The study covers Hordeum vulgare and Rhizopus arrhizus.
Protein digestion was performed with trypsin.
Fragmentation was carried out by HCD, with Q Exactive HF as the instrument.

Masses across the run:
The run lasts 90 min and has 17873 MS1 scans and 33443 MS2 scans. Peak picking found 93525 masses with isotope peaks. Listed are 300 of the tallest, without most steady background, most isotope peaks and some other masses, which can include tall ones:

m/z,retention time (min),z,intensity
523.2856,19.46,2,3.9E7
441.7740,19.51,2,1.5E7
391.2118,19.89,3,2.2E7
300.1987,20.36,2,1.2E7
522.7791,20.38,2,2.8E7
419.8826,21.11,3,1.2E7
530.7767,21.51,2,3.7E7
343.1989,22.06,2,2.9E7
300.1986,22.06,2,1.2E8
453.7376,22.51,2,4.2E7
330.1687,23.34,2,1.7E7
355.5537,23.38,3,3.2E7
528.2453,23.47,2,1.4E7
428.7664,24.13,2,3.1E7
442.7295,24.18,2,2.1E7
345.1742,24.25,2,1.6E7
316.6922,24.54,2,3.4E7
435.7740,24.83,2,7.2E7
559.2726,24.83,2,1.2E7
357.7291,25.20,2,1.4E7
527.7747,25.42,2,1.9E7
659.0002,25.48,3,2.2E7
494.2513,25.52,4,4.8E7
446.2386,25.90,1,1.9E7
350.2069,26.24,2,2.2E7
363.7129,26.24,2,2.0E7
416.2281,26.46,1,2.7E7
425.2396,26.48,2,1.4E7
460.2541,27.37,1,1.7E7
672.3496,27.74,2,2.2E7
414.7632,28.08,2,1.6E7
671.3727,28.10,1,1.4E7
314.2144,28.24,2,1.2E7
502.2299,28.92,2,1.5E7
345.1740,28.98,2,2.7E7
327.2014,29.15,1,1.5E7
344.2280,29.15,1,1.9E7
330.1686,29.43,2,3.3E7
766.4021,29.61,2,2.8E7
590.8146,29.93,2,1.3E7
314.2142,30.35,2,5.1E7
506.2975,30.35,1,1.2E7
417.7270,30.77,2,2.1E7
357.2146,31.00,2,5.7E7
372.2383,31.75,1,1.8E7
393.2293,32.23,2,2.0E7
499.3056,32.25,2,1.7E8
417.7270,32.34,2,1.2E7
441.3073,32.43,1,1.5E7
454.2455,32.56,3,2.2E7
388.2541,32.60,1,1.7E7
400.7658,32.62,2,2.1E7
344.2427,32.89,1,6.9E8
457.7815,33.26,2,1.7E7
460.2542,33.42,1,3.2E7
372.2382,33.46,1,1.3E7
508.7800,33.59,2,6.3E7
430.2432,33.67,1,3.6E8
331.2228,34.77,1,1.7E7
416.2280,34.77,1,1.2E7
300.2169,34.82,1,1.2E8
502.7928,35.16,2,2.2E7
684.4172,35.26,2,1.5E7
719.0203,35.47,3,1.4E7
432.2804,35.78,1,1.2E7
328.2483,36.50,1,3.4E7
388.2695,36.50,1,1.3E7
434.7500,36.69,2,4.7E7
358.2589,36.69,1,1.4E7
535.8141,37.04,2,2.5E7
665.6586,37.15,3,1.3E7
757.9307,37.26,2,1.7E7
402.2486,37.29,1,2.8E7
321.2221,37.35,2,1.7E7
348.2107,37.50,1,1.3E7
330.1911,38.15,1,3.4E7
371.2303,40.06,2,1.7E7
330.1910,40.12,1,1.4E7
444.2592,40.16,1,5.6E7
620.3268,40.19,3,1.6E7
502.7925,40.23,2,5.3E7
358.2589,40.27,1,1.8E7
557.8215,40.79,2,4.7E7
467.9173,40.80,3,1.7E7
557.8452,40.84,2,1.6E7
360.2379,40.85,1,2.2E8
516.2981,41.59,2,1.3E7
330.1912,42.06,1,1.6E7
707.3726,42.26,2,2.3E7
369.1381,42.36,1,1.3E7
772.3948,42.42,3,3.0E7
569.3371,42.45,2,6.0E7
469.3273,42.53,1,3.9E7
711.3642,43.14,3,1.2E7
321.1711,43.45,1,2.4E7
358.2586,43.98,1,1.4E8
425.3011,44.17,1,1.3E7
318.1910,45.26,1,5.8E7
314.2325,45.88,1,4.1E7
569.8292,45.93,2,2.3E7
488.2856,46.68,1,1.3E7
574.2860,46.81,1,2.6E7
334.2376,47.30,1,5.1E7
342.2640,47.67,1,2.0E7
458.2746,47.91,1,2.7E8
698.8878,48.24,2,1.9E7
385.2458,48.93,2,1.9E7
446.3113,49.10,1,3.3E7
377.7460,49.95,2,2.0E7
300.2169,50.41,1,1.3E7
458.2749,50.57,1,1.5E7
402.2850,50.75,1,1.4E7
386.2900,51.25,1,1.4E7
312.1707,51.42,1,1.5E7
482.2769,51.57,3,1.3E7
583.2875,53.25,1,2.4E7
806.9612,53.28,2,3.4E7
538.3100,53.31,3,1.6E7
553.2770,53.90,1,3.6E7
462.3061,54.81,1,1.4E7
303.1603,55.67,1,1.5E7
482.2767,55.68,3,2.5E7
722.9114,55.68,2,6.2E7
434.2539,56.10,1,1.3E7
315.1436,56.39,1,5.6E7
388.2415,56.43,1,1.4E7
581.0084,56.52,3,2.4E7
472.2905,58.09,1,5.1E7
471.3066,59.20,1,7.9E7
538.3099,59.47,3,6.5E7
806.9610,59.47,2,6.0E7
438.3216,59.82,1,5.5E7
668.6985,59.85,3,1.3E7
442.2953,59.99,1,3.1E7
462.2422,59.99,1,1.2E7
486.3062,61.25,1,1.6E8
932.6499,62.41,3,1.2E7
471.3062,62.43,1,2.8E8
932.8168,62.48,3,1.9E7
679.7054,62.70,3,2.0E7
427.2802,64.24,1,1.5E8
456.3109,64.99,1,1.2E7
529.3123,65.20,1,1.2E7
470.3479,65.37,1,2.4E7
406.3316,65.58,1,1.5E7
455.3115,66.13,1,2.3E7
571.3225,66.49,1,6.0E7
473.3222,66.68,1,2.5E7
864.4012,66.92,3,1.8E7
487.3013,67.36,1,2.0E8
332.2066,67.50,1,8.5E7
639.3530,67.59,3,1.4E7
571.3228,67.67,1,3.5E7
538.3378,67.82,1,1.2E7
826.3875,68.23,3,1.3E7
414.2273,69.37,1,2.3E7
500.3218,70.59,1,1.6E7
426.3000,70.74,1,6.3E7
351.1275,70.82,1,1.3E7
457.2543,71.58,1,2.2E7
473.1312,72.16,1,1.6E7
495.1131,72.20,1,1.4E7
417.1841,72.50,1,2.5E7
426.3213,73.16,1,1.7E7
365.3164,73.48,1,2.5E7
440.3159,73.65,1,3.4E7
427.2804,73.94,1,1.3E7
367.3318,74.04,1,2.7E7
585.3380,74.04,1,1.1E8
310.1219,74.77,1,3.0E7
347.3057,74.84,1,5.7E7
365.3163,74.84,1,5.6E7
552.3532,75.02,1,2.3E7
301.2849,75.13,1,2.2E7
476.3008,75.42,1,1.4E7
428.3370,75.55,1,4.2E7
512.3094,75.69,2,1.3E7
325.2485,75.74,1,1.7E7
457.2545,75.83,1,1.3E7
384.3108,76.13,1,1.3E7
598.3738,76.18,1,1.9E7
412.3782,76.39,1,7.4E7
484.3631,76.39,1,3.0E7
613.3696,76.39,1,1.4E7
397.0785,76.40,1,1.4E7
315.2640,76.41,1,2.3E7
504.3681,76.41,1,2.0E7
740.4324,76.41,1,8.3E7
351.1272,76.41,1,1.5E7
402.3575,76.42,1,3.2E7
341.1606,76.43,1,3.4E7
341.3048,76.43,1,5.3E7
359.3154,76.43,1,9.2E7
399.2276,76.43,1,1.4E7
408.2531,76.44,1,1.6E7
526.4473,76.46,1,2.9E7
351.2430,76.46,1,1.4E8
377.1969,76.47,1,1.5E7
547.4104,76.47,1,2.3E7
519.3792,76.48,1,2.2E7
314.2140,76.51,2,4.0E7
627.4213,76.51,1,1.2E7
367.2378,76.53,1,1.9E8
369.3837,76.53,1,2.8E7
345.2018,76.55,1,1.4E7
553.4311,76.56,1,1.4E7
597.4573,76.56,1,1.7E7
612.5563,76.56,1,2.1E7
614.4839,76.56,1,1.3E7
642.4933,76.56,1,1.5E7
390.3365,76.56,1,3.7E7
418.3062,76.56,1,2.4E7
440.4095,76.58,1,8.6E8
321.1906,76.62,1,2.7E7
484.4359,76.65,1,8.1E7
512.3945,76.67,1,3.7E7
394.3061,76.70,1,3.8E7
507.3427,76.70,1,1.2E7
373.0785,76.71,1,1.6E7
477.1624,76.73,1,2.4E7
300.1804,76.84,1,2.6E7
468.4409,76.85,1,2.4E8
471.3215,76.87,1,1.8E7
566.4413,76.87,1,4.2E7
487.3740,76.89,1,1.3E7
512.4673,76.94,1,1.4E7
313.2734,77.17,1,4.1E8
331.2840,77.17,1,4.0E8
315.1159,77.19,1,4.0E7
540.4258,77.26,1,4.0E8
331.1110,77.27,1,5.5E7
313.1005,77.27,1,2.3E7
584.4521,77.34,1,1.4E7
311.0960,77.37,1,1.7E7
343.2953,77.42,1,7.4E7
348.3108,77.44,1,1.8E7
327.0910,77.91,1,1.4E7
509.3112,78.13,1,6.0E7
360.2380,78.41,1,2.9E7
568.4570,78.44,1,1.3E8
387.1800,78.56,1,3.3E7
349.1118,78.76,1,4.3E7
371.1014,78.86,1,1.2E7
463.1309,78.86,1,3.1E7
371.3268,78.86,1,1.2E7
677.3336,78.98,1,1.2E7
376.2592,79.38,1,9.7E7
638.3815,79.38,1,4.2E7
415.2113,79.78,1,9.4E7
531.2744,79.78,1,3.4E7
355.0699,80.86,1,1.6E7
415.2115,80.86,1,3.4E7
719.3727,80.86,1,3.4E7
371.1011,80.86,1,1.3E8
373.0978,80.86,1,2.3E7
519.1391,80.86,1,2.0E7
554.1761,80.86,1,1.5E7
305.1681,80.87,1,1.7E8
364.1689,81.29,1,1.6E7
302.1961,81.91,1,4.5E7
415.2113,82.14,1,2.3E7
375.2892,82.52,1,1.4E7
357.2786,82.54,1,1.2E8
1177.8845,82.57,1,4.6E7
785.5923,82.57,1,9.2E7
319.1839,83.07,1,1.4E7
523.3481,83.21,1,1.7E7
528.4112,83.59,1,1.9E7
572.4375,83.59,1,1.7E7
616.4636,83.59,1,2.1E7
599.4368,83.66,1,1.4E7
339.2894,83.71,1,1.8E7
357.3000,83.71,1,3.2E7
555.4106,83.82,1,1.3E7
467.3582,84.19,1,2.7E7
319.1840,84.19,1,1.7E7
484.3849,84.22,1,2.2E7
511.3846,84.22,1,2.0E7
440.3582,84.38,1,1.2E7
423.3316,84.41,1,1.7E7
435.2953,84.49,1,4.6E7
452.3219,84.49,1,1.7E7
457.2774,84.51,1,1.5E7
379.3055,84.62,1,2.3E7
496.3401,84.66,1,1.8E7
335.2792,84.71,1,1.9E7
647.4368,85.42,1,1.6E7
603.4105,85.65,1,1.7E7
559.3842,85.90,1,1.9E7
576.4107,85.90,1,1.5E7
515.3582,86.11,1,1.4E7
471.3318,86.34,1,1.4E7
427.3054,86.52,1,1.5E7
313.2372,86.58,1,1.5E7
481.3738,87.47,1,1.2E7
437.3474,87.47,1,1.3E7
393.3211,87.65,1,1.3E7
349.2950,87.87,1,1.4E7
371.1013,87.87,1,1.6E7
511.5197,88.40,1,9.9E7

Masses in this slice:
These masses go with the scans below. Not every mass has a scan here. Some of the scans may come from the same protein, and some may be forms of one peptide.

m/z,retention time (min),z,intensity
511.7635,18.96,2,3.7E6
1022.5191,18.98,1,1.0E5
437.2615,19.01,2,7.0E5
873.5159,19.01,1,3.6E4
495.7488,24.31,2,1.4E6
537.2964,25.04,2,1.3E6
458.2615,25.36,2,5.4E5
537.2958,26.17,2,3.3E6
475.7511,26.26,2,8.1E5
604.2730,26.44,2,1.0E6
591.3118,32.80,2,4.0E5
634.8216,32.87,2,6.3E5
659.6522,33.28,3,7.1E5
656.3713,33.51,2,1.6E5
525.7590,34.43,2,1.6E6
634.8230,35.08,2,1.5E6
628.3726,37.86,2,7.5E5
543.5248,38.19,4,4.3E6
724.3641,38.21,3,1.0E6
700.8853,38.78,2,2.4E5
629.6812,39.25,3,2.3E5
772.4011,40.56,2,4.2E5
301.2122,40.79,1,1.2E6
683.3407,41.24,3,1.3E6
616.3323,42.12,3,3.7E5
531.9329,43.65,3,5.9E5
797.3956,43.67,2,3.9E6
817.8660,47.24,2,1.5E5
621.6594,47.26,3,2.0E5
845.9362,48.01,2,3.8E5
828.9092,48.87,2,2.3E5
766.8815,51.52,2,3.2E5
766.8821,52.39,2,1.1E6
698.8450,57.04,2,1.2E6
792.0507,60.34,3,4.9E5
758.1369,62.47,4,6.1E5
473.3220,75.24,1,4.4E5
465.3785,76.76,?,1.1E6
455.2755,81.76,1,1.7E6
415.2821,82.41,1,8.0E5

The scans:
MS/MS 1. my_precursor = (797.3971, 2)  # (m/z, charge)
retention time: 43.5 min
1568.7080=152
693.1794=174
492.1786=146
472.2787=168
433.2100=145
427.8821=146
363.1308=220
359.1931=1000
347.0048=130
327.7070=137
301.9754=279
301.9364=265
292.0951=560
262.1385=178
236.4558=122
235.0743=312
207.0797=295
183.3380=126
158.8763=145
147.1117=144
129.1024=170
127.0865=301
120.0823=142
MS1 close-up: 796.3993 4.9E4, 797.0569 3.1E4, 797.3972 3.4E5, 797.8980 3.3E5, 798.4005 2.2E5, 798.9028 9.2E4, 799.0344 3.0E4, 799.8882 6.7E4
Leading candidate: AM[Dioxidation]GAEVVAFDVIPDK
Estimated confidence: 85%
Protein: Enoyl reductase (ER) domain-containing protein (G6F64_004233, A0A9P6XCS4, Rhizopus oryzae)
Peak annotations: 120.0823 is Imm-F | 129.1024 is y1-H2O | 147.1117 is y1 | 207.0797 is a2 | 235.0743 is b2 | 262.1385 is y2 | 292.0951 is b3 | 359.1931 is y3 | 363.1308 is b4 | 433.2100 is internal VAFD | 472.2787 is y4 | 492.1786 is b5

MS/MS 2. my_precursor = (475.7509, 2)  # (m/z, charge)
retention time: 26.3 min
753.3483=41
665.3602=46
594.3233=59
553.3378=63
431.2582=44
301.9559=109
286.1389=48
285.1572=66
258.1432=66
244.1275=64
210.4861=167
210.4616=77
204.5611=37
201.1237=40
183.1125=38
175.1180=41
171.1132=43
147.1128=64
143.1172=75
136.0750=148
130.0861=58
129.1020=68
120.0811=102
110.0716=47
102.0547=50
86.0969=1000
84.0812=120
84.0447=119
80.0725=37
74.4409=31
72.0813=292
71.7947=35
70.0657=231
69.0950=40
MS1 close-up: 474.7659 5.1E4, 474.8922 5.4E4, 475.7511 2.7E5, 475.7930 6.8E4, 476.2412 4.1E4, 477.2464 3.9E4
Leading candidate: DGLAYGNIK
Estimated confidence: 98%
Protein: Peptidase A1 domain-containing protein (G6F51_002062, A0A9P6YKY4, Rhizopus oryzae)
Peak annotations: 84.0812 is Imm-K-NH3 | 86.0969 is Imm-L/I | 129.1020 is y1-H2O | 130.0861 is y1-NH3 | 136.0750 is Imm-Y | 143.1172 is internal GL-CO | 147.1128 is y1 | 171.1132 is internal GL | 258.1432 is a3 | 285.1572 is internal GNI | 286.1389 is b3 | 431.2582 is y4 | 594.3233 is y5 | 665.3602 is y6

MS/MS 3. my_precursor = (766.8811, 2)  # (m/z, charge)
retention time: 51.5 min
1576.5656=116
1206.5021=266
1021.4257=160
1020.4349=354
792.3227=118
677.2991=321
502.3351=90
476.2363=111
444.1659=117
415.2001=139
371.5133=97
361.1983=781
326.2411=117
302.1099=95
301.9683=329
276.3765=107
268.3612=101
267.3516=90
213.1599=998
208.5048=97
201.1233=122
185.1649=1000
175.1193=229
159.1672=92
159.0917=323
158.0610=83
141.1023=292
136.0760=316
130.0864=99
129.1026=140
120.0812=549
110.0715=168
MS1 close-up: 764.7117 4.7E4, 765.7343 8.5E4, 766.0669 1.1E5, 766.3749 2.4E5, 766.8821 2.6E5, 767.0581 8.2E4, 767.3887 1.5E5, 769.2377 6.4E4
Leading candidate: VILWDIDSNDWR isolated at M+1
Estimated confidence: 99%
Protein: NodB homology domain-containing protein (G6F51_005603, A0A9P7CC31, Rhizopus oryzae)
Peak annotations: 159.0917 is Imm-W | 175.1193 is y1 | 185.1649 is a2 | 213.1599 is b2 | 326.2411 is b3 | 361.1983 is y2 | 677.2991 is y5 | 792.3227 is y6 | 1020.4349 is y8 | 1206.5021 is y9

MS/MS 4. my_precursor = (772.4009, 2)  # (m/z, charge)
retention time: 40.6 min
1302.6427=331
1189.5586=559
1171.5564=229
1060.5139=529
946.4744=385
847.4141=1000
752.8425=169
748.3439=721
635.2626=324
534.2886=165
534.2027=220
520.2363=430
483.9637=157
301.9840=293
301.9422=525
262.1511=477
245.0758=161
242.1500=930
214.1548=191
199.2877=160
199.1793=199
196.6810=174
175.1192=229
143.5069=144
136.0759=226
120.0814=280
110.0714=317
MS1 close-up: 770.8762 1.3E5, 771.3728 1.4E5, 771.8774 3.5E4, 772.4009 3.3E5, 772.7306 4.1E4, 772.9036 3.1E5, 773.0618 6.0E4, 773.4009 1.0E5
Leading candidate: GAILENVVLDEESR
Estimated confidence: 99%
Protein: Phosphoenolpyruvate carboxykinase (ATP) (G6F64_004881, A0A9P6XBX0, Rhizopus oryzae)
Peak annotations: 175.1192 is y1 | 214.1548 is a3 | 242.1500 is b3 | 245.0758 is internal DE | 262.1511 is y2 | 520.2363 is y4 | 635.2626 is y5 | 748.3439 is y6 | 847.4141 is y7 | 946.4744 is y8 | 1060.5139 is y9 | 1171.5564 is y10-H2O | 1189.5586 is y10 | 1302.6427 is y11

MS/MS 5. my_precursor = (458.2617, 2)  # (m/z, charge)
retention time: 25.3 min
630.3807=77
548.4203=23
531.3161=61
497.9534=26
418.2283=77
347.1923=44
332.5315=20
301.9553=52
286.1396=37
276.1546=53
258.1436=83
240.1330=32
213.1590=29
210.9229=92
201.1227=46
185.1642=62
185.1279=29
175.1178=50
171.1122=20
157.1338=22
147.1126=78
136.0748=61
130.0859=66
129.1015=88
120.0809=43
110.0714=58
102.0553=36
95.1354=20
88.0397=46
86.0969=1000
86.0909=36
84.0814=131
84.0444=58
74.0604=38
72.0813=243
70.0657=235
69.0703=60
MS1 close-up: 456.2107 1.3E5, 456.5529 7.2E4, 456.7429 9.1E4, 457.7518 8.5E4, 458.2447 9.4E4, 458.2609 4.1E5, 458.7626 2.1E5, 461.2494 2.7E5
Leading candidate: DGIVIAAEK
Estimated confidence: 99%
Protein: Proteasome subunit alpha type (G6F51_011960, A0A9P6XCW4, Rhizopus oryzae)
Peak annotations: 72.0813 is Imm-V | 84.0444 is Imm-E-H2O | 84.0814 is Imm-K-NH3 | 86.0969 is Imm-L/I | 88.0397 is a1 | 102.0553 is Imm-E | 129.1015 is y1-H2O | 130.0859 is y1-NH3 | 147.1126 is y1 | 157.1338 is internal IA-CO | 171.1122 is internal GI | 185.1279 is internal IA | 185.1642 is internal IV-CO | 213.1590 is internal IV | 258.1436 is a3 | 276.1546 is y2 | 286.1396 is b3 | 347.1923 is y3 | 418.2283 is y4 | 531.3161 is y5 | 630.3807 is y6

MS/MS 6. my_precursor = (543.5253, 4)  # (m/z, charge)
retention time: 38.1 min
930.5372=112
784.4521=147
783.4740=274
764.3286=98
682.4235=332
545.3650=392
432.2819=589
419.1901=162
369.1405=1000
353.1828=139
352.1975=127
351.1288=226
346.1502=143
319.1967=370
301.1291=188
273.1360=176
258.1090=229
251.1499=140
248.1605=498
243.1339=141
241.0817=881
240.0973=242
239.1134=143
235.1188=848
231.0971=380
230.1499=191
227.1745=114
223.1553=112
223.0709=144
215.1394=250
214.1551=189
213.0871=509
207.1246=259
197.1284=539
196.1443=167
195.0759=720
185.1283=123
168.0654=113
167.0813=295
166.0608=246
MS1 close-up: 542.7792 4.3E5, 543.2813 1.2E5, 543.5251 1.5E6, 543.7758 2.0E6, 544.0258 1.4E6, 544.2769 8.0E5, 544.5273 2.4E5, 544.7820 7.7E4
Leading candidate: EEQIEPHYNTFTHILATK
Estimated confidence: 90%
Protein: Enoyl reductase (ER) domain-containing protein (G6F64_004233, A0A9P6XCS4, Rhizopus oryzae)
Peak annotations: 185.1283 is internal LA | 207.1246 is internal PH-CO | 215.1394 is internal IE-CO | 223.1553 is internal HI-CO | 227.1745 is internal IL | 230.1499 is y2-H2O | 231.0971 is a2 | 235.1188 is internal PH | 239.1134 is internal TH | 240.0973 is internal EQ-H2O | 241.0817 is b2-H2O | 243.1339 is internal IE | 248.1605 is y2 | 251.1499 is internal HI | 258.1090 is internal EQ | 273.1360 is internal HY-CO | 301.1291 is internal HY | 319.1967 is y3 | 352.1975 is internal THI | 369.1405 is b3-H2O | 432.2819 is y4 | 545.3650 is y5 | 682.4235 is y6 | 783.4740 is y7 | 930.5372 is y8

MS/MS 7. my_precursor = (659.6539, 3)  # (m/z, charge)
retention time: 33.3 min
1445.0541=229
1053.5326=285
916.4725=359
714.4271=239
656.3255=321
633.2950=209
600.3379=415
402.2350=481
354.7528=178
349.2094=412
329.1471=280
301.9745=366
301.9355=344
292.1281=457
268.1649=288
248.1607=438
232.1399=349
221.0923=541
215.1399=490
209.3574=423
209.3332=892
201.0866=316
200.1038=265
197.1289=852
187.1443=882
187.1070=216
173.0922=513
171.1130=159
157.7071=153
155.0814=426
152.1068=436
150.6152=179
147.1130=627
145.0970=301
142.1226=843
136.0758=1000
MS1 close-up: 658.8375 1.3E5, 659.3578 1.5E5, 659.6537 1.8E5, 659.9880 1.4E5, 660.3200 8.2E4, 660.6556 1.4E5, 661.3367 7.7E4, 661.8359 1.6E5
Leading candidate: LTAEQAM[Oxidation]YHFISGYTTK
Estimated confidence: 90%
Protein: Phosphoenolpyruvate carboxykinase (ATP) (G6F64_004881, A0A9P6XBX0, Rhizopus oryzae)
Peak annotations: 136.0758 is Imm-Y | 147.1130 is y1 | 187.1443 is a2 | 197.1289 is b2-H2O | 215.1399 is b2 | 248.1607 is y2 | 268.1649 is b3-H2O | 329.1471 is internal AEQ | 349.2094 is y3 | 656.3255 is y6 | 916.4725 is y8 | 1053.5326 is y9

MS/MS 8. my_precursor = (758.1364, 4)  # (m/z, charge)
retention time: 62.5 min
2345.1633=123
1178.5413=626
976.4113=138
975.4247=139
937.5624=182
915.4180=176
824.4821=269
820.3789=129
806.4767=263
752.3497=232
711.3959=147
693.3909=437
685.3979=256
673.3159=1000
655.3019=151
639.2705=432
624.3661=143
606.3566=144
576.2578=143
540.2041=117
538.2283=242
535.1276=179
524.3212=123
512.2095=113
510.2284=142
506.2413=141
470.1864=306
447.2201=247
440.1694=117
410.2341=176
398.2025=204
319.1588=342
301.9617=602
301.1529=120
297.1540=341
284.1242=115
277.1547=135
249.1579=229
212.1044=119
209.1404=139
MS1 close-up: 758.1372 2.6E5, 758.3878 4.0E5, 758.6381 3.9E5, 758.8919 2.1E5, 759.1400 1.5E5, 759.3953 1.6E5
Leading candidate: TPAQLLSILYLTGDEHVPGGFFPEGAN[Deamidated]GK
Estimated confidence: 85%
Protein: Desiccation-related protein PCC13-62 (LOC123413588, M0XIN0, Hordeum vulgare)
Peak annotations: 249.1579 is internal LY-CO | 277.1547 is internal LY | 284.1242 is internal PEG | 297.1540 is internal PAQ | 319.1588 is y3 | 398.2025 is b4 | 410.2341 is internal PAQL | 447.2201 is y5 | 470.1864 is internal PEGAN[Deamidated] | 576.2578 is y6 | 606.3566 is b6-H2O | 624.3661 is b6 | 655.3019 is y7-H2O | 673.3159 is y7 | 693.3909 is b7-H2O | 711.3959 is b7 | 806.4767 is b8-H2O | 820.3789 is y8 | 824.4821 is b8 | 937.5624 is b9 | 1178.5413 is y12

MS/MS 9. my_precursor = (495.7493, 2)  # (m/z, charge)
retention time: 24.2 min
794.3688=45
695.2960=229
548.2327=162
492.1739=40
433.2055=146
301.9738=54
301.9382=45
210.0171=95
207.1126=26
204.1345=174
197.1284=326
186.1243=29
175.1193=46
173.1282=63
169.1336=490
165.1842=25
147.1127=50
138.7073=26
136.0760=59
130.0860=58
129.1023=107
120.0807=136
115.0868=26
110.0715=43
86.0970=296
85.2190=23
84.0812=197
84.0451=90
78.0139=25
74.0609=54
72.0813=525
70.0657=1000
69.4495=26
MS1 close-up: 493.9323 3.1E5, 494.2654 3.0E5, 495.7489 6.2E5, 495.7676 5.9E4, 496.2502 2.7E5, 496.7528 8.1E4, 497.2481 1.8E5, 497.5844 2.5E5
Leading candidate: VPVFN[Deamidated]GGDGK
Estimated confidence: 99%
Protein: Dehydroascorbate reductase (LOC123451934, A0A8I6WZE6, Hordeum vulgare)
Peak annotations: 70.0657 is Imm-P | 72.0813 is Imm-V | 84.0812 is Imm-K-NH3 | 120.0807 is Imm-F | 129.1023 is y1-H2O | 130.0860 is y1-NH3 | 147.1127 is y1 | 169.1336 is a2 | 186.1243 is y2-H2O | 197.1284 is b2 | 204.1345 is y2 | 433.2055 is y5 | 548.2327 is y6 | 695.2960 is y7 | 794.3688 is y8

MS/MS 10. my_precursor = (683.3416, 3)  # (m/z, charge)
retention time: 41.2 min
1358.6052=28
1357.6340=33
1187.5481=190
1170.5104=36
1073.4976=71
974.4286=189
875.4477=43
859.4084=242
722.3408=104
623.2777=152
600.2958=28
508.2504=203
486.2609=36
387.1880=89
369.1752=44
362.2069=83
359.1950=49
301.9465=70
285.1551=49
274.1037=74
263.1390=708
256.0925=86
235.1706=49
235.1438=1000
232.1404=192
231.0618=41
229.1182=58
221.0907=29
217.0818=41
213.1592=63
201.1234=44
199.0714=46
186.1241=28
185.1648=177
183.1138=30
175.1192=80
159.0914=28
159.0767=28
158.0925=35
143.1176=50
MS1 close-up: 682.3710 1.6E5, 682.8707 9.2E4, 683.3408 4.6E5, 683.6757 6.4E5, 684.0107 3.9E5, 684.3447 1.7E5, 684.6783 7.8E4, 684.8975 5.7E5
Leading candidate: VYVIDTGINVDHVDFEGR
Estimated confidence: 99%
Protein: Serine protease (G6F51_001792, A0A9P6YL81, Rhizopus oryzae)
Peak annotations: 158.0925 is y1-NH3 | 159.0767 is internal TG | 175.1192 is y1 | 185.1648 is internal VI-CO | 199.0714 is internal DT-H2O | 201.1234 is internal ID-CO | 213.1592 is internal VI | 217.0818 is internal DT | 229.1182 is internal ID | 232.1404 is y2 | 235.1438 is a2 | 256.0925 is internal DTG-H2O | 263.1390 is b2 | 274.1037 is internal DTG | 285.1551 is internal GIN | 362.2069 is b3 | 387.1880 is internal IDTG | 508.2504 is y4 | 623.2777 is y5 | 722.3408 is y6 | 859.4084 is y7 | 974.4286 is y8 | 1073.4976 is y9 | 1170.5104 is y10-NH3 | 1187.5481 is y10 | 1357.6340 is y12

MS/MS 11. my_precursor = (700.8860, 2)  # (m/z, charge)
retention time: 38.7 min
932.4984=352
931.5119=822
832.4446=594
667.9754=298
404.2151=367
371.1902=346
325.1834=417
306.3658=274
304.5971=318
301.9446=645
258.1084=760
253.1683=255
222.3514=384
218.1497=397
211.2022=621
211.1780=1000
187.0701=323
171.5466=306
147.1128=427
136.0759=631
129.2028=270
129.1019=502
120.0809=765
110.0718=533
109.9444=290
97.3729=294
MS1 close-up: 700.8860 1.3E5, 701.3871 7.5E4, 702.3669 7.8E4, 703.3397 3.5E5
Leading candidate: EGALVVVTDIDAAK
Estimated confidence: 98%
Protein: Ketoreductase domain-containing protein (G6F64_004416, A0A9P7BTH0, Rhizopus oryzae)
Peak annotations: 129.1019 is y1-H2O | 147.1128 is y1 | 187.0701 is b2 | 218.1497 is y2 | 258.1084 is b3 | 371.1902 is b4 | 404.2151 is y4 | 832.4446 is y8 | 931.5119 is y9

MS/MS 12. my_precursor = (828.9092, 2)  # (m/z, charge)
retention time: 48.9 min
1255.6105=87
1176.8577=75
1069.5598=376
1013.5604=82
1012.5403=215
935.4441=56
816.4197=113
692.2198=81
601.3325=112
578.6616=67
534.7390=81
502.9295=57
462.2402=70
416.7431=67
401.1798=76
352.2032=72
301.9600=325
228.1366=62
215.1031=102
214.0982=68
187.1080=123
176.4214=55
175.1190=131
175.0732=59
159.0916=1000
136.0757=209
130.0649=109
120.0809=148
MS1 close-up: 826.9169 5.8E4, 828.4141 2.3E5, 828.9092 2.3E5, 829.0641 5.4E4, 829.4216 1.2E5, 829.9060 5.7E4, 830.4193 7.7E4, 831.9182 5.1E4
Leading candidate: DVWWGPVNTPISER isolated at M+1
Estimated confidence: 90%
Protein: Phosphoenolpyruvate carboxykinase (ATP) (G6F64_004881, A0A9P6XBX0, Rhizopus oryzae)
Peak annotations: 159.0916 is Imm-W | 175.1190 is y1 | 187.1080 is a2 | 215.1031 is b2 | 401.1798 is b3 | 601.3325 is y5 | 816.4197 is y7 | 1012.5403 is y9 | 1069.5598 is y10

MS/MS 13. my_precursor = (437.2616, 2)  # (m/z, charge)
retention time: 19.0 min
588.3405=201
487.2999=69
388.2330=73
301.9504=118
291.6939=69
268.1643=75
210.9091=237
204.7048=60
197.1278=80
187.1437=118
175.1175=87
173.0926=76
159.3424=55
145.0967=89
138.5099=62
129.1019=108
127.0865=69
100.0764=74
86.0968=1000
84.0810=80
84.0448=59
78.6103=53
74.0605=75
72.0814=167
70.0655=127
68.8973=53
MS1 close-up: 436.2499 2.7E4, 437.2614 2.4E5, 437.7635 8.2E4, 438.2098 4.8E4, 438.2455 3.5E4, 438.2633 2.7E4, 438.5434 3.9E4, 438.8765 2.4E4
Leading candidate: ATITVVNR
Estimated confidence: 90%
Other contenders: ATLTAIQR [10%]
Protein: Antifungal protein R (P33044, Hordeum vulgare)
Peak annotations (top candidate): 72.0814 is Imm-V | 74.0605 is Imm-T | 86.0968 is Imm-L/I | 145.0967 is a2 | 173.0926 is b2 | 175.1175 is y1 | 268.1643 is b3-H2O | 388.2330 is y3 | 487.2999 is y4 | 588.3405 is y5

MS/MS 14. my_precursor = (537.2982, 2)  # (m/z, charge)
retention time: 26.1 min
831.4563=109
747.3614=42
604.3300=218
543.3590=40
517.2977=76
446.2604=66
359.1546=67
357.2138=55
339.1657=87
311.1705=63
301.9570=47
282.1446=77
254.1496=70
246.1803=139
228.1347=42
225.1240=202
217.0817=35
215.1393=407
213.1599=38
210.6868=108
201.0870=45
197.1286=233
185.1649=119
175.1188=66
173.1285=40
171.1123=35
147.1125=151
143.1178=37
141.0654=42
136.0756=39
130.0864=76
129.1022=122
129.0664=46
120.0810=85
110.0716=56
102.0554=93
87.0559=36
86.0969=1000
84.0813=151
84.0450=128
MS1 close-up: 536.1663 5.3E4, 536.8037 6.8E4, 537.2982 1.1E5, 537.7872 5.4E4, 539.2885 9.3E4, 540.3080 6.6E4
Leading candidate: ELGGLSAAEVK
Estimated confidence: 99%
Protein: NodB homology domain-containing protein (G6F51_005603, A0A9P7CC31, Rhizopus oryzae)
Peak annotations: 84.0450 is Imm-E-H2O | 84.0813 is Imm-K-NH3 | 86.0969 is Imm-L/I | 102.0554 is a1 | 129.1022 is y1-H2O | 130.0864 is y1-NH3 | 143.1178 is internal LG-CO | 147.1125 is y1 | 171.1123 is internal LG | 201.0870 is internal AE | 215.1393 is a2 | 225.1240 is b2-H2O | 228.1347 is internal LGG | 246.1803 is y2 | 282.1446 is b3-H2O | 339.1657 is b4-H2O | 357.2138 is y3-H2O | 359.1546 is internal SAAE | 446.2604 is y4 | 517.2977 is y5 | 604.3300 is y6 | 831.4563 is y9

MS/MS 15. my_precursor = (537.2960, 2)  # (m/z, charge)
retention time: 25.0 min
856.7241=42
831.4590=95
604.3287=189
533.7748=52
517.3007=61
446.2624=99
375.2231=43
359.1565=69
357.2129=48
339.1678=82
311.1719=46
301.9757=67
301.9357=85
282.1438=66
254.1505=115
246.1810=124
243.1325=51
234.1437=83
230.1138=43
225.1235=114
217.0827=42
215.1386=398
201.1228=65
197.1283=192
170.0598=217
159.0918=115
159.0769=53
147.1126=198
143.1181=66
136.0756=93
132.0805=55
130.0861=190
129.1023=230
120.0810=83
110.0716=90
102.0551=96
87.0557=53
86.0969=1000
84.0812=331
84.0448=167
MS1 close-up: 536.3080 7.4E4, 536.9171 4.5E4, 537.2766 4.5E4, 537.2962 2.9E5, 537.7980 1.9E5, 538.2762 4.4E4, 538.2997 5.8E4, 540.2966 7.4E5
Same precursor as scan 14. Shared peaks include scan 14's y1, y2, y4, y5, y6 and y9.
Leading candidate: ELGGLSAAEVK
Estimated confidence: 99%
Protein: NodB homology domain-containing protein (G6F51_005603, A0A9P7CC31, Rhizopus oryzae)
Peak annotations: 84.0448 is Imm-E-H2O | 84.0812 is Imm-K-NH3 | 86.0969 is Imm-L/I | 102.0551 is a1 | 129.1023 is y1-H2O | 130.0861 is y1-NH3 | 147.1126 is y1 | 159.0769 is internal SA | 201.1228 is internal LS | 215.1386 is a2 | 225.1235 is b2-H2O | 230.1138 is internal SAA | 243.1325 is b2 | 246.1810 is y2 | 282.1438 is b3-H2O | 339.1678 is b4-H2O | 357.2129 is y3-H2O | 359.1565 is internal SAAE | 375.2231 is y3 | 446.2624 is y4 | 517.3007 is y5 | 604.3287 is y6 | 831.4590 is y9

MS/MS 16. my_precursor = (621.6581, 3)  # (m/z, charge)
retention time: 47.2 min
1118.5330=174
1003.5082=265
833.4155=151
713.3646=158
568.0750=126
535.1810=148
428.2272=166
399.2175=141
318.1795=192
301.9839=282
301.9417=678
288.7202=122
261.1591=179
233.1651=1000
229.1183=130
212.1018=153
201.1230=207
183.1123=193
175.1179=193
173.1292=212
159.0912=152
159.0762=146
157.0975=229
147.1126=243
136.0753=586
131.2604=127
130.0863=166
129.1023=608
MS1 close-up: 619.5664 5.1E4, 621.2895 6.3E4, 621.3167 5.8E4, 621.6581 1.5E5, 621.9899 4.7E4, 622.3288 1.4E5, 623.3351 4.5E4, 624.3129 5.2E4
Leading candidate: FLGVASAVDAVEYLHSGK
Estimated confidence: 90%
Protein: Predicted protein (LOC123398733, F2CRY1, Hordeum vulgare)
Peak annotations: 129.1023 is y1-H2O | 130.0863 is y1-NH3 | 136.0753 is Imm-Y | 147.1126 is y1 | 157.0975 is internal GV | 159.0762 is internal AS | 201.1230 is internal VE-CO | 229.1183 is internal VE | 233.1651 is a2 | 261.1591 is b2 | 318.1795 is b3 | 428.2272 is y4 | 833.4155 is y7 | 1003.5082 is y9 | 1118.5330 is y10

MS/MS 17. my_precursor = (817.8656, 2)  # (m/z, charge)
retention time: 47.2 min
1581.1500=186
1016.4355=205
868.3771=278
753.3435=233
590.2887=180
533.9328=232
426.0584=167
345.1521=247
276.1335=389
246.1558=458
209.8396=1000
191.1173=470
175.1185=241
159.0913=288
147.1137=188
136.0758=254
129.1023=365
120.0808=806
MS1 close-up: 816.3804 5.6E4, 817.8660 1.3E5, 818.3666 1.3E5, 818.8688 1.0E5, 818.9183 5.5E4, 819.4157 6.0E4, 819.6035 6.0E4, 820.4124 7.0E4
Leading candidate: AFGASWFDYAGTDAR
Estimated confidence: 90%
Protein: Uncharacterized protein (LOC123438203, A0A8I6WNS5, Hordeum vulgare)
Peak annotations: 120.0808 is Imm-F | 136.0758 is Imm-Y | 159.0913 is Imm-W | 175.1185 is y1 | 191.1173 is a2 | 246.1558 is y2 | 276.1335 is b3 | 345.1521 is internal ASW | 590.2887 is y6 | 753.3435 is y7 | 868.3771 is y8

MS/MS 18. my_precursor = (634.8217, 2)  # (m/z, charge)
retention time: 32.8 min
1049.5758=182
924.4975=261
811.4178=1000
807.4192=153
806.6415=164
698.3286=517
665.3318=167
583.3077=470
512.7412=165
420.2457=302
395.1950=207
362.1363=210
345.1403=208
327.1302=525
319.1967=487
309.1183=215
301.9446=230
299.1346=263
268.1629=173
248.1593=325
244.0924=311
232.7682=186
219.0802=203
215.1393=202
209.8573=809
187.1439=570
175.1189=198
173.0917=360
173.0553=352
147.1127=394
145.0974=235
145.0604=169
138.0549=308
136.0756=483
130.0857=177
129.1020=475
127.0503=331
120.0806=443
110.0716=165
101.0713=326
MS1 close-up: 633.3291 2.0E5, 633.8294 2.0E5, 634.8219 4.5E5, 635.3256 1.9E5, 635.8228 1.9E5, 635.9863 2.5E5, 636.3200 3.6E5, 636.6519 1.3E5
Leading candidate: GN[Deamidated]ATLLDYTATK
Estimated confidence: 99%
Protein: Predicted protein (LOC123424293, F2CSK4, Hordeum vulgare)
Peak annotations: 129.1020 is y1-H2O | 130.0857 is y1-NH3 | 136.0756 is Imm-Y | 145.0604 is a2 | 145.0974 is internal AT-CO | 147.1127 is y1 | 173.0553 is b2 | 173.0917 is internal AT | 187.1439 is internal TL-CO | 215.1393 is internal TL | 244.0924 is b3 | 248.1593 is y2 | 319.1967 is y3 | 327.1302 is b4-H2O | 345.1403 is b4 | 420.2457 is y4 | 583.3077 is y5 | 698.3286 is y6 | 811.4178 is y7 | 924.4975 is y8

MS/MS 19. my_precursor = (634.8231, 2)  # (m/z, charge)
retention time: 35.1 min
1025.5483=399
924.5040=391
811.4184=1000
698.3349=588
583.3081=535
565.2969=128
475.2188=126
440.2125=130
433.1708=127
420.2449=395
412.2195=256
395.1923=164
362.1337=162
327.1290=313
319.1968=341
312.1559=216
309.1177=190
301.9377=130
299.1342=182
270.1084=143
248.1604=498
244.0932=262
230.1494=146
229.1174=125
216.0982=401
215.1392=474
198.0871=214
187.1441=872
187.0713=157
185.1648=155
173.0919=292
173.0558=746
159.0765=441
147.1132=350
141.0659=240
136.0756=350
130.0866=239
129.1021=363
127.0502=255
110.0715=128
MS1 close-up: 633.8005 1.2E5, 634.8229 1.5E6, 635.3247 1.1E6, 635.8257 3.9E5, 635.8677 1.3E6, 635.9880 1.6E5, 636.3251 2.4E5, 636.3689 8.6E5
The same precursor as scan 18, but 2 min later. The peaks in common include that scan's y1, y2, y3, y4, y5, y6, y7 and y8.
Leading candidate: GN[Deamidated]ATLLDYTATK
Estimated confidence: 98%
Protein: Predicted protein (LOC123424293, F2CSK4, Hordeum vulgare)
Peak annotations: 129.1021 is y1-H2O | 130.0866 is y1-NH3 | 136.0756 is Imm-Y | 147.1132 is y1 | 159.0765 is internal N[Deamidated]A-CO | 173.0558 is b2 | 173.0919 is internal AT | 187.0713 is internal N[Deamidated]A | 187.1441 is internal TL-CO | 215.1392 is internal TL | 216.0982 is a3 | 229.1174 is internal LD | 230.1494 is y2-H2O | 244.0932 is b3 | 248.1604 is y2 | 319.1968 is y3 | 327.1290 is b4-H2O | 420.2449 is y4 | 440.2125 is b5-H2O | 565.2969 is y5-H2O | 583.3081 is y5 | 698.3349 is y6 | 811.4184 is y7 | 924.5040 is y8 | 1025.5483 is y9

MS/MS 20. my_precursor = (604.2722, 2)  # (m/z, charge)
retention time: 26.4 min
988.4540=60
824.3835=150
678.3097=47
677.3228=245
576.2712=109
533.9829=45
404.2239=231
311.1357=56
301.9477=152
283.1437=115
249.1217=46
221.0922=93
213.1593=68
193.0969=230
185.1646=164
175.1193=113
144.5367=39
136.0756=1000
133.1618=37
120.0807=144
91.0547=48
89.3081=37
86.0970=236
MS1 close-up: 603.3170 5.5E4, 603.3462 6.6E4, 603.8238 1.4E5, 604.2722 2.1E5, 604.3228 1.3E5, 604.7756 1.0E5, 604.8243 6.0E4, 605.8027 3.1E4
Leading candidate: GYYFTGDGATR
Estimated confidence: 99%
Protein: Acetyl-coenzyme A synthetase (G6F64_005532, A0A9P6XAL9, Rhizopus oryzae)
Peak annotations: 120.0807 is Imm-F | 136.0756 is Imm-Y | 175.1193 is y1 | 193.0969 is a2 | 221.0922 is b2 | 249.1217 is internal FT | 404.2239 is y4 | 576.2712 is y6 | 677.3228 is y7 | 824.3835 is y8

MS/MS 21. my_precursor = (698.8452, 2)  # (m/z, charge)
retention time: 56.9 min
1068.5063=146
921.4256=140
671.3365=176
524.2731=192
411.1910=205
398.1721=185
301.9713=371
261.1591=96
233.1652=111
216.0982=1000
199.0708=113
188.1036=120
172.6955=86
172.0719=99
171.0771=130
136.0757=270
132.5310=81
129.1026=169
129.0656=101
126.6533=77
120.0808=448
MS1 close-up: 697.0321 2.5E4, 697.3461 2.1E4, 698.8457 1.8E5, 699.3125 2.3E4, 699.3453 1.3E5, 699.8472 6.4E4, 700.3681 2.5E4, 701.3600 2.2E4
Leading candidate: TNIFSYFLM[Dioxidation]TK
Estimated confidence: 85%
Protein: Predicted protein (LOC123424293, F2CSK4, Hordeum vulgare)
Peak annotations: 120.0808 is Imm-F | 129.1026 is y1-H2O | 136.0757 is Imm-Y | 188.1036 is a2 | 199.0708 is b2-NH3 | 216.0982 is b2 | 233.1652 is internal IF-CO | 261.1591 is internal IF | 398.1721 is internal FSY | 411.1910 is y3 | 524.2731 is y4 | 671.3365 is y5 | 921.4256 is y7 | 1068.5063 is y8

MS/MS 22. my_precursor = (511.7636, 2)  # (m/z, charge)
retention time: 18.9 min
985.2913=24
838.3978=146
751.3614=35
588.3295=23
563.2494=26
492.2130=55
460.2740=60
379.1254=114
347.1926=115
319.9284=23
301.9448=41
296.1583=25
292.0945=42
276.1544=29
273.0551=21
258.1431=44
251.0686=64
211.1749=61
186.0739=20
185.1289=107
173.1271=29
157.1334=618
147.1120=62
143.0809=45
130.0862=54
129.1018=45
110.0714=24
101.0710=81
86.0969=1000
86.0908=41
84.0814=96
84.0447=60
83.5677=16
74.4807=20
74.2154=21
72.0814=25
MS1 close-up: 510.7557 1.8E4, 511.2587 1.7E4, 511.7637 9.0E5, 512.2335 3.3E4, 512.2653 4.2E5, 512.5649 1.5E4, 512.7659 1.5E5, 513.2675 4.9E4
Leading candidate: ALSM[Dioxidation]QLAEK
Estimated confidence: 90%
Protein: Predicted protein (LOC123424293, F2CSK4, Hordeum vulgare)
Peak annotations: 84.0447 is Imm-E-H2O | 84.0814 is Imm-K-NH3 | 86.0969 is Imm-L/I | 101.0710 is Imm-Q | 129.1018 is y1-H2O | 130.0862 is y1-NH3 | 147.1120 is y1 | 157.1334 is a2 | 185.1289 is b2 | 251.0686 is internal SM[Dioxidation] | 258.1431 is y2-H2O | 276.1544 is y2 | 292.0945 is internal M[Dioxidation]Q | 347.1926 is y3 | 379.1254 is internal SM[Dioxidation]Q | 460.2740 is y4 | 492.2130 is internal LSM[Dioxidation]Q | 563.2494 is b5 | 588.3295 is y5 | 751.3614 is y6 | 838.3978 is y7

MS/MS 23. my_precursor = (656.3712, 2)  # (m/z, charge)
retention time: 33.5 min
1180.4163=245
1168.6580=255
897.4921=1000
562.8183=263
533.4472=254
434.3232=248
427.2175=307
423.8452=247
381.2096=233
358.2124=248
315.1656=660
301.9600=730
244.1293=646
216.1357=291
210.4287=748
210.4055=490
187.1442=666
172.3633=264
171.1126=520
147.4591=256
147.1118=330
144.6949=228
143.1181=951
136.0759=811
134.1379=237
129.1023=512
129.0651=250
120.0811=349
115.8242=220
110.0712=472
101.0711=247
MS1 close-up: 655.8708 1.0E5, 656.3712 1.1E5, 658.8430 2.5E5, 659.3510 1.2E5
Leading candidate: AVSGVPSELLNPK isolated at M+1
Estimated confidence: 80%
Protein: Phosphoenolpyruvate carboxykinase (ATP) (G6F64_004881, A0A9P6XBX0, Rhizopus oryzae), if the peptide is right
Peak annotations: 129.1023 is y1-H2O | 143.1181 is a2 | 147.1118 is y1 | 171.1126 is b2 | 244.1293 is internal VSG | 315.1656 is b4 | 358.2124 is y3 | 427.2175 is internal PSEL | 897.4921 is y8

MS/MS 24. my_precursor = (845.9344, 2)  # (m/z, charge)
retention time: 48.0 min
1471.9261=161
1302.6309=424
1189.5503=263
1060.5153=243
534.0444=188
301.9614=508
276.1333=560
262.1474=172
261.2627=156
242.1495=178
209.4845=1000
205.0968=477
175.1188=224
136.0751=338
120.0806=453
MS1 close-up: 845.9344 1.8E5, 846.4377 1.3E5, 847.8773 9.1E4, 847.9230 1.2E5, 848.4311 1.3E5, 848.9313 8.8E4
Compared with scan 4, this peptide measures about 147.07 Da heavier. Recurring here: that scan's y1, y2, y9, y10 and y11.
Leading candidate: FGAILENVVLDEESR
Estimated confidence: 99%
Protein: Phosphoenolpyruvate carboxykinase (ATP) (G6F64_004881, A0A9P6XBX0, Rhizopus oryzae)
Peak annotations: 120.0806 is Imm-F | 175.1188 is y1 | 205.0968 is b2 | 242.1495 is internal GAI | 262.1474 is y2 | 276.1333 is b3 | 1060.5153 is y9 | 1189.5503 is y10 | 1302.6309 is y11

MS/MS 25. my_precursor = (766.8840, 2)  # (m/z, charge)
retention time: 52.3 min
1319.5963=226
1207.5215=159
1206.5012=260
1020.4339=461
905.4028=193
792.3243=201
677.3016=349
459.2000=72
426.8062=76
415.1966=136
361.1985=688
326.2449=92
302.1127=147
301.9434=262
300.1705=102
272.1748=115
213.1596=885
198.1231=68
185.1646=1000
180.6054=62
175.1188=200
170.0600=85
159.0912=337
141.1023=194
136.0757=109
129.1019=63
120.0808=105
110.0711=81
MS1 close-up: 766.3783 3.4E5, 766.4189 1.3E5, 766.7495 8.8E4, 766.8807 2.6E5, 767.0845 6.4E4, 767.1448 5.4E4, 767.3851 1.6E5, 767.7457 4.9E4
Leading candidate: VILWDIDSNDWR isolated at M+1
Estimated confidence: 99%
Protein: NodB homology domain-containing protein (G6F51_005603, A0A9P7CC31, Rhizopus oryzae)
Peak annotations: 159.0912 is Imm-W | 175.1188 is y1 | 185.1646 is a2 | 213.1596 is b2 | 272.1748 is internal LW-CO | 300.1705 is internal LW | 302.1127 is internal WD | 326.2449 is b3 | 361.1985 is y2 | 415.1966 is internal LWD | 459.2000 is y3-NH3 | 677.3016 is y5 | 792.3243 is y6 | 905.4028 is y7 | 1020.4339 is y8 | 1206.5012 is y9 | 1319.5963 is y10

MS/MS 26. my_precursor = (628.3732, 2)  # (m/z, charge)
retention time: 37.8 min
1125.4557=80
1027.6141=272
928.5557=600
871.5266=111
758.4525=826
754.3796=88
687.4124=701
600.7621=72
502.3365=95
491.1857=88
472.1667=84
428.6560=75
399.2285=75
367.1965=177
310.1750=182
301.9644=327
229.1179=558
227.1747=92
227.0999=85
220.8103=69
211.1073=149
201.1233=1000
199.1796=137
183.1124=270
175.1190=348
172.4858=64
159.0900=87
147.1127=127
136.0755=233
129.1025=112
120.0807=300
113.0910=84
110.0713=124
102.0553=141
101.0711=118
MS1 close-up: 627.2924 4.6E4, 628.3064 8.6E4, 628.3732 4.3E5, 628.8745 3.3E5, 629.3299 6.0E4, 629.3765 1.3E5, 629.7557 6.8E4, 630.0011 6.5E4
Leading candidate: EVVGLAGQTLLR
Estimated confidence: 99%
Protein: Ferredoxin (LOC123399888, A0A8I6XRV6, Hordeum vulgare)
Peak annotations: 101.0711 is Imm-Q | 102.0553 is a1 | 175.1190 is y1 | 199.1796 is internal LL-CO | 201.1233 is a2 | 211.1073 is b2-H2O | 227.1747 is internal LL | 229.1179 is b2 | 310.1750 is b3-H2O | 367.1965 is b4-H2O | 502.3365 is y4 | 687.4124 is y6 | 758.4525 is y7 | 871.5266 is y8 | 928.5557 is y9 | 1027.6141 is y10

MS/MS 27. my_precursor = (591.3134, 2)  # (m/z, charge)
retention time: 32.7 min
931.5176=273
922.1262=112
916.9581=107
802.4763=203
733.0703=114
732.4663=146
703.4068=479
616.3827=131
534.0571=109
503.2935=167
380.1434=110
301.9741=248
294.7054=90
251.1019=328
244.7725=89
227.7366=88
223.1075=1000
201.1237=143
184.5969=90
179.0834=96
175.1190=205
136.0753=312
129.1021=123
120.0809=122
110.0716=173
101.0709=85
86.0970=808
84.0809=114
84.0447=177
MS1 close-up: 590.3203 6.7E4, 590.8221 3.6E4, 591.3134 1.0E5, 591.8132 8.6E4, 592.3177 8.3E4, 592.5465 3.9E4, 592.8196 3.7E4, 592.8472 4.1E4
Leading candidate: SYEVSLSAGLR
Estimated confidence: 99%
Protein: Probable enoyl-CoA hydratase, mitochondrial (G6F64_002412, A0A9P6XG88, Rhizopus oryzae)
Peak annotations: 84.0447 is Imm-E-H2O | 86.0970 is Imm-L/I | 136.0753 is Imm-Y | 175.1190 is y1 | 201.1237 is internal SL | 223.1075 is a2 | 251.1019 is b2 | 380.1434 is b3 | 503.2935 is y5 | 616.3827 is y6 | 703.4068 is y7 | 802.4763 is y8 | 931.5176 is y9

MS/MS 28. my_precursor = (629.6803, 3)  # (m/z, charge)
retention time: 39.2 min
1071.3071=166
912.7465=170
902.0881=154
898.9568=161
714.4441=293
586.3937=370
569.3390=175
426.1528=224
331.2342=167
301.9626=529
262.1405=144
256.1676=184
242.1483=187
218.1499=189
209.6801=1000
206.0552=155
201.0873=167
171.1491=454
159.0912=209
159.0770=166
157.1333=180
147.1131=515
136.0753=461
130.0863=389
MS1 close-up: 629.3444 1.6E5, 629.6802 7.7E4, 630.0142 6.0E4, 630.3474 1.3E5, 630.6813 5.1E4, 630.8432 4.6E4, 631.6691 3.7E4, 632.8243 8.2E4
Leading candidate: VVGTNETSAEALQAAIIAK isolated at M+1
Estimated confidence: 90%
Protein: Saccharopine dehydrogenase [NADP(+), L-glutamate-forming] (G6F51_005953, A0A9P7BUZ0, Rhizopus oryzae)
Peak annotations: 130.0863 is y1-NH3 | 147.1131 is y1 | 171.1491 is a2 | 218.1499 is y2 | 256.1676 is b3 | 331.2342 is y3 | 586.3937 is y6

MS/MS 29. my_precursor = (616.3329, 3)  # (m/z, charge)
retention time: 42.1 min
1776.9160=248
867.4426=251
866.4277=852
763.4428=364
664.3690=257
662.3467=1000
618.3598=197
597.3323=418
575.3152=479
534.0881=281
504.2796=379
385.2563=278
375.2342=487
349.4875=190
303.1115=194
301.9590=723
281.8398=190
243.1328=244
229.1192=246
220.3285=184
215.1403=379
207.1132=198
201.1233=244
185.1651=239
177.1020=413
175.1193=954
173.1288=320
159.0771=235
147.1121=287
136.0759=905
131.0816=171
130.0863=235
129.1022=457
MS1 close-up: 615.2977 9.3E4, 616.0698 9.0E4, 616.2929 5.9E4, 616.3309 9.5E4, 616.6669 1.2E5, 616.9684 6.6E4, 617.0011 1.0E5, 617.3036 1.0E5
Leading candidate: IGAVHSVVFAGFSAESLR
Estimated confidence: 99%
Protein: Acetyl-coenzyme A synthetase (G6F64_005532, A0A9P6XAL9, Rhizopus oryzae)
Peak annotations: 131.0816 is internal SA-CO | 159.0771 is internal SA | 173.1288 is internal SL-CO | 175.1193 is y1 | 201.1233 is internal SL | 375.2342 is y3 | 504.2796 is y4 | 575.3152 is y5 | 662.3467 is y6 | 664.3690 is b7 | 763.4428 is b8 | 866.4277 is y8 | 867.4426 is y17^2

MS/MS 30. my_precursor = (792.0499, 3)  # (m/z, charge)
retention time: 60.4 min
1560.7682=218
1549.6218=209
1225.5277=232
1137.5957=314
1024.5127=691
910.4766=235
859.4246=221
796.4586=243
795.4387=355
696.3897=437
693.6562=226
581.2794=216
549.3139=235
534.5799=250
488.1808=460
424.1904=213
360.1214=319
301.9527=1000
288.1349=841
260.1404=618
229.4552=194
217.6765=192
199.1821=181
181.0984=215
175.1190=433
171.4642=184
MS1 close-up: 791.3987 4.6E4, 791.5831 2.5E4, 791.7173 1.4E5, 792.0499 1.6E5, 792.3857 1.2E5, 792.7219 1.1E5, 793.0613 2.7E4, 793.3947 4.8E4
Leading candidate: TWVNTFPM[Oxidation]DQINDVFQFVR isolated at M+1
Estimated confidence: 85%
Protein: Enoyl reductase (ER) domain-containing protein (G6F64_004233, A0A9P6XCS4, Rhizopus oryzae)
Peak annotations: 175.1190 is y1 | 260.1404 is a2 | 288.1349 is b2 | 360.1214 is internal PM[Oxidation]D | 488.1808 is internal PM[Oxidation]DQ | 549.3139 is y4 | 696.3897 is y5 | 795.4387 is y6 | 910.4766 is y7 | 1024.5127 is y8 | 1137.5957 is y9

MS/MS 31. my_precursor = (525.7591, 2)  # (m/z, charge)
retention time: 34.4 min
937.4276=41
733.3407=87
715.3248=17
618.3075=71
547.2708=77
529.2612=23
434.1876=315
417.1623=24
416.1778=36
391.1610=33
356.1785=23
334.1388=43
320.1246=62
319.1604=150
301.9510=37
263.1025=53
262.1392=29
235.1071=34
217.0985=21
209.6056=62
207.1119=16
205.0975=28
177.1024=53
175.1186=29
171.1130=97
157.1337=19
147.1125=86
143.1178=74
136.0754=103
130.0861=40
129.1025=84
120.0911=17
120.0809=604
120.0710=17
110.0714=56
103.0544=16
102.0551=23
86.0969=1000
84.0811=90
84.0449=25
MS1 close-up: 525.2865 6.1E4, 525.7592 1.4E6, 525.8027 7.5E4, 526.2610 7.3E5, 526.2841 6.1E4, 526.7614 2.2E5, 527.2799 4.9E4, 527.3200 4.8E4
Leading candidate: LGFDALN[Deamidated]GDK
Estimated confidence: 99%
Protein: Uncharacterized protein (LOC123424686, A0A8I6WGR6, Hordeum vulgare)
Peak annotations: 84.0811 is Imm-K-NH3 | 86.0969 is Imm-L/I | 120.0809 is Imm-F | 129.1025 is y1-H2O | 130.0861 is y1-NH3 | 143.1178 is a2 | 147.1125 is y1 | 171.1130 is b2 | 177.1024 is internal GF-CO | 205.0975 is internal GF | 235.1071 is internal FD-CO | 262.1392 is y2 | 263.1025 is internal FD | 319.1604 is y3 | 320.1246 is internal GFD | 334.1388 is internal FDA | 391.1610 is internal GFDA | 416.1778 is y4-H2O | 417.1623 is y4-NH3 | 434.1876 is y4 | 529.2612 is y5-H2O | 547.2708 is y5 | 618.3075 is y6 | 715.3248 is b7-NH3 | 733.3407 is y7 | 937.4276 is y9

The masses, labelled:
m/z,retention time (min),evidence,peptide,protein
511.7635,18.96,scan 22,ALSM[Dioxidation]QLAEK,Predicted protein (F2CSK4)
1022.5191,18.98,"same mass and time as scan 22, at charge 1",ALSM[Dioxidation]QLAEK,Predicted protein (F2CSK4)
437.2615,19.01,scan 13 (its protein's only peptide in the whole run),ATITVVNR,Antifungal protein R (P33044) (rests on one peptide)
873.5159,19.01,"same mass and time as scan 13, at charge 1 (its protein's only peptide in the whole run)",ATITVVNR,Antifungal protein R (P33044) (rests on one peptide)
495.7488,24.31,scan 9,VPVFN[Deamidated]GGDGK,Dehydroascorbate reductase (A0A8I6WZE6)
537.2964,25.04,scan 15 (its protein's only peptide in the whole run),ELGGLSAAEVK,NodB homology domain-containing protein (A0A9P7CC31) (rests on one peptide)
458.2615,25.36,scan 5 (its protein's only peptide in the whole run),DGIVIAAEK,Proteasome subunit alpha type (A0A9P6XCW4) (rests on one peptide)
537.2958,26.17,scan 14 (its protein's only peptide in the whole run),ELGGLSAAEVK,NodB homology domain-containing protein (A0A9P7CC31) (rests on one peptide)
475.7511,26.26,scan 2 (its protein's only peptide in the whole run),DGLAYGNIK,Peptidase A1 domain-containing protein (A0A9P6YKY4) (rests on one peptide)
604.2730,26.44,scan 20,GYYFTGDGATR,Acetyl-coenzyme A synthetase (A0A9P6XAL9)
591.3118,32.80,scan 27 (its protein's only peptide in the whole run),SYEVSLSAGLR,"Probable enoyl-CoA hydratase, mitochondrial (A0A9P6XG88) (rests on one peptide)"
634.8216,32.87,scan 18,GN[Deamidated]ATLLDYTATK,Predicted protein (F2CSK4)
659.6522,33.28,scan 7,LTAEQAM[Oxidation]YHFISGYTTK,Phosphoenolpyruvate carboxykinase (ATP) (A0A9P6XBX0)
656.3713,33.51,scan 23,AVSGVPSELLNPK isolated at M+1 (uncertain),"Phosphoenolpyruvate carboxykinase (ATP) (A0A9P6XBX0), if the peptide is right"
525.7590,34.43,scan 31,LGFDALN[Deamidated]GDK,Uncharacterized protein (A0A8I6WGR6)
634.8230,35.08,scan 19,GN[Deamidated]ATLLDYTATK,Predicted protein (F2CSK4)
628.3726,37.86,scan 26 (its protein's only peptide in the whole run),EVVGLAGQTLLR,Ferredoxin (A0A8I6XRV6) (rests on one peptide)
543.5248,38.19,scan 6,EEQIEPHYNTFTHILATK,Enoyl reductase (ER) domain-containing protein (A0A9P6XCS4)
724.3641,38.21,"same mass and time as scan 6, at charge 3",EEQIEPHYNTFTHILATK,Enoyl reductase (ER) domain-containing protein (A0A9P6XCS4)
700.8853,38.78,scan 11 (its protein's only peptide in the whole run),EGALVVVTDIDAAK,Ketoreductase domain-containing protein (A0A9P7BTH0) (rests on one peptide)
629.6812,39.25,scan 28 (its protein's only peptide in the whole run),VVGTNETSAEALQAAIIAK isolated at M+1,"Saccharopine dehydrogenase [NADP(+), L-glutamate-forming] (A0A9P7BUZ0) (rests on one peptide)"
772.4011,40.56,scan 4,GAILENVVLDEESR,Phosphoenolpyruvate carboxykinase (ATP) (A0A9P6XBX0)
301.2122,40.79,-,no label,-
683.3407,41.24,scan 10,VYVIDTGINVDHVDFEGR,Serine protease (A0A9P6YL81)
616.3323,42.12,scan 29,IGAVHSVVFAGFSAESLR,Acetyl-coenzyme A synthetase (A0A9P6XAL9)
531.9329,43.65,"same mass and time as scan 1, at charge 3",AM[Dioxidation]GAEVVAFDVIPDK,Enoyl reductase (ER) domain-containing protein (A0A9P6XCS4)
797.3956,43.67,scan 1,AM[Dioxidation]GAEVVAFDVIPDK,Enoyl reductase (ER) domain-containing protein (A0A9P6XCS4)
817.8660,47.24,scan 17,AFGASWFDYAGTDAR,Uncharacterized protein (A0A8I6WNS5)
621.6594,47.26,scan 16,FLGVASAVDAVEYLHSGK,Predicted protein (F2CRY1)
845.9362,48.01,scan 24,FGAILENVVLDEESR,Phosphoenolpyruvate carboxykinase (ATP) (A0A9P6XBX0)
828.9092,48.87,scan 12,DVWWGPVNTPISER isolated at M+1,Phosphoenolpyruvate carboxykinase (ATP) (A0A9P6XBX0)
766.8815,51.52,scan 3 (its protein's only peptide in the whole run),VILWDIDSNDWR isolated at M+1,NodB homology domain-containing protein (A0A9P7CC31) (rests on one peptide)
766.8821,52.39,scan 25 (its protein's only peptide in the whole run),VILWDIDSNDWR isolated at M+1,NodB homology domain-containing protein (A0A9P7CC31) (rests on one peptide)
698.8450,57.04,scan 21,TNIFSYFLM[Dioxidation]TK,Predicted protein (F2CSK4)
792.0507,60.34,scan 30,TWVNTFPM[Oxidation]DQINDVFQFVR isolated at M+1,Enoyl reductase (ER) domain-containing protein (A0A9P6XCS4)
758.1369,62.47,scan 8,TPAQLLSILYLTGDEHVPGGFFPEGAN[Deamidated]GK,Desiccation-related protein PCC13-62 (M0XIN0)
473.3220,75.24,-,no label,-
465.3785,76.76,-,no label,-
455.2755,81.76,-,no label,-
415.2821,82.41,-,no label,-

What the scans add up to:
- Scans 1, 6 and 30: 3 peptides of Enoyl reductase (ER) domain-containing protein (G6F64_004233, A0A9P6XCS4, Rhizopus oryzae). These scans cover residues 200-214, 232-249 and 318-336 of its 348 residues.
- Scans 3, 14, 15 and 25: 2 peptides of NodB homology domain-containing protein (G6F51_005603, A0A9P7CC31, Rhizopus oryzae). These scans cover residues 115-125 and 168-179 of its 258 residues.
- Scans 4, 7, 12 and 24: 4 peptides of Phosphoenolpyruvate carboxykinase (ATP) (G6F64_004881, A0A9P6XBX0, Rhizopus oryzae). These scans cover residues 95-108, 315-329 and 383-399 of its 553 residues. Scan 23 may belong here too.
- Scans 18, 19, 21 and 22: 3 peptides of Predicted protein (LOC123424293, F2CSK4, Hordeum vulgare). These scans cover residues 211-221, 244-255 and 264-272 of its 347 residues.
- Scans 20 and 29: 2 peptides of Acetyl-coenzyme A synthetase (G6F64_005532, A0A9P6XAL9, Rhizopus oryzae). These scans cover residues 164-181 and 504-514 of its 660 residues.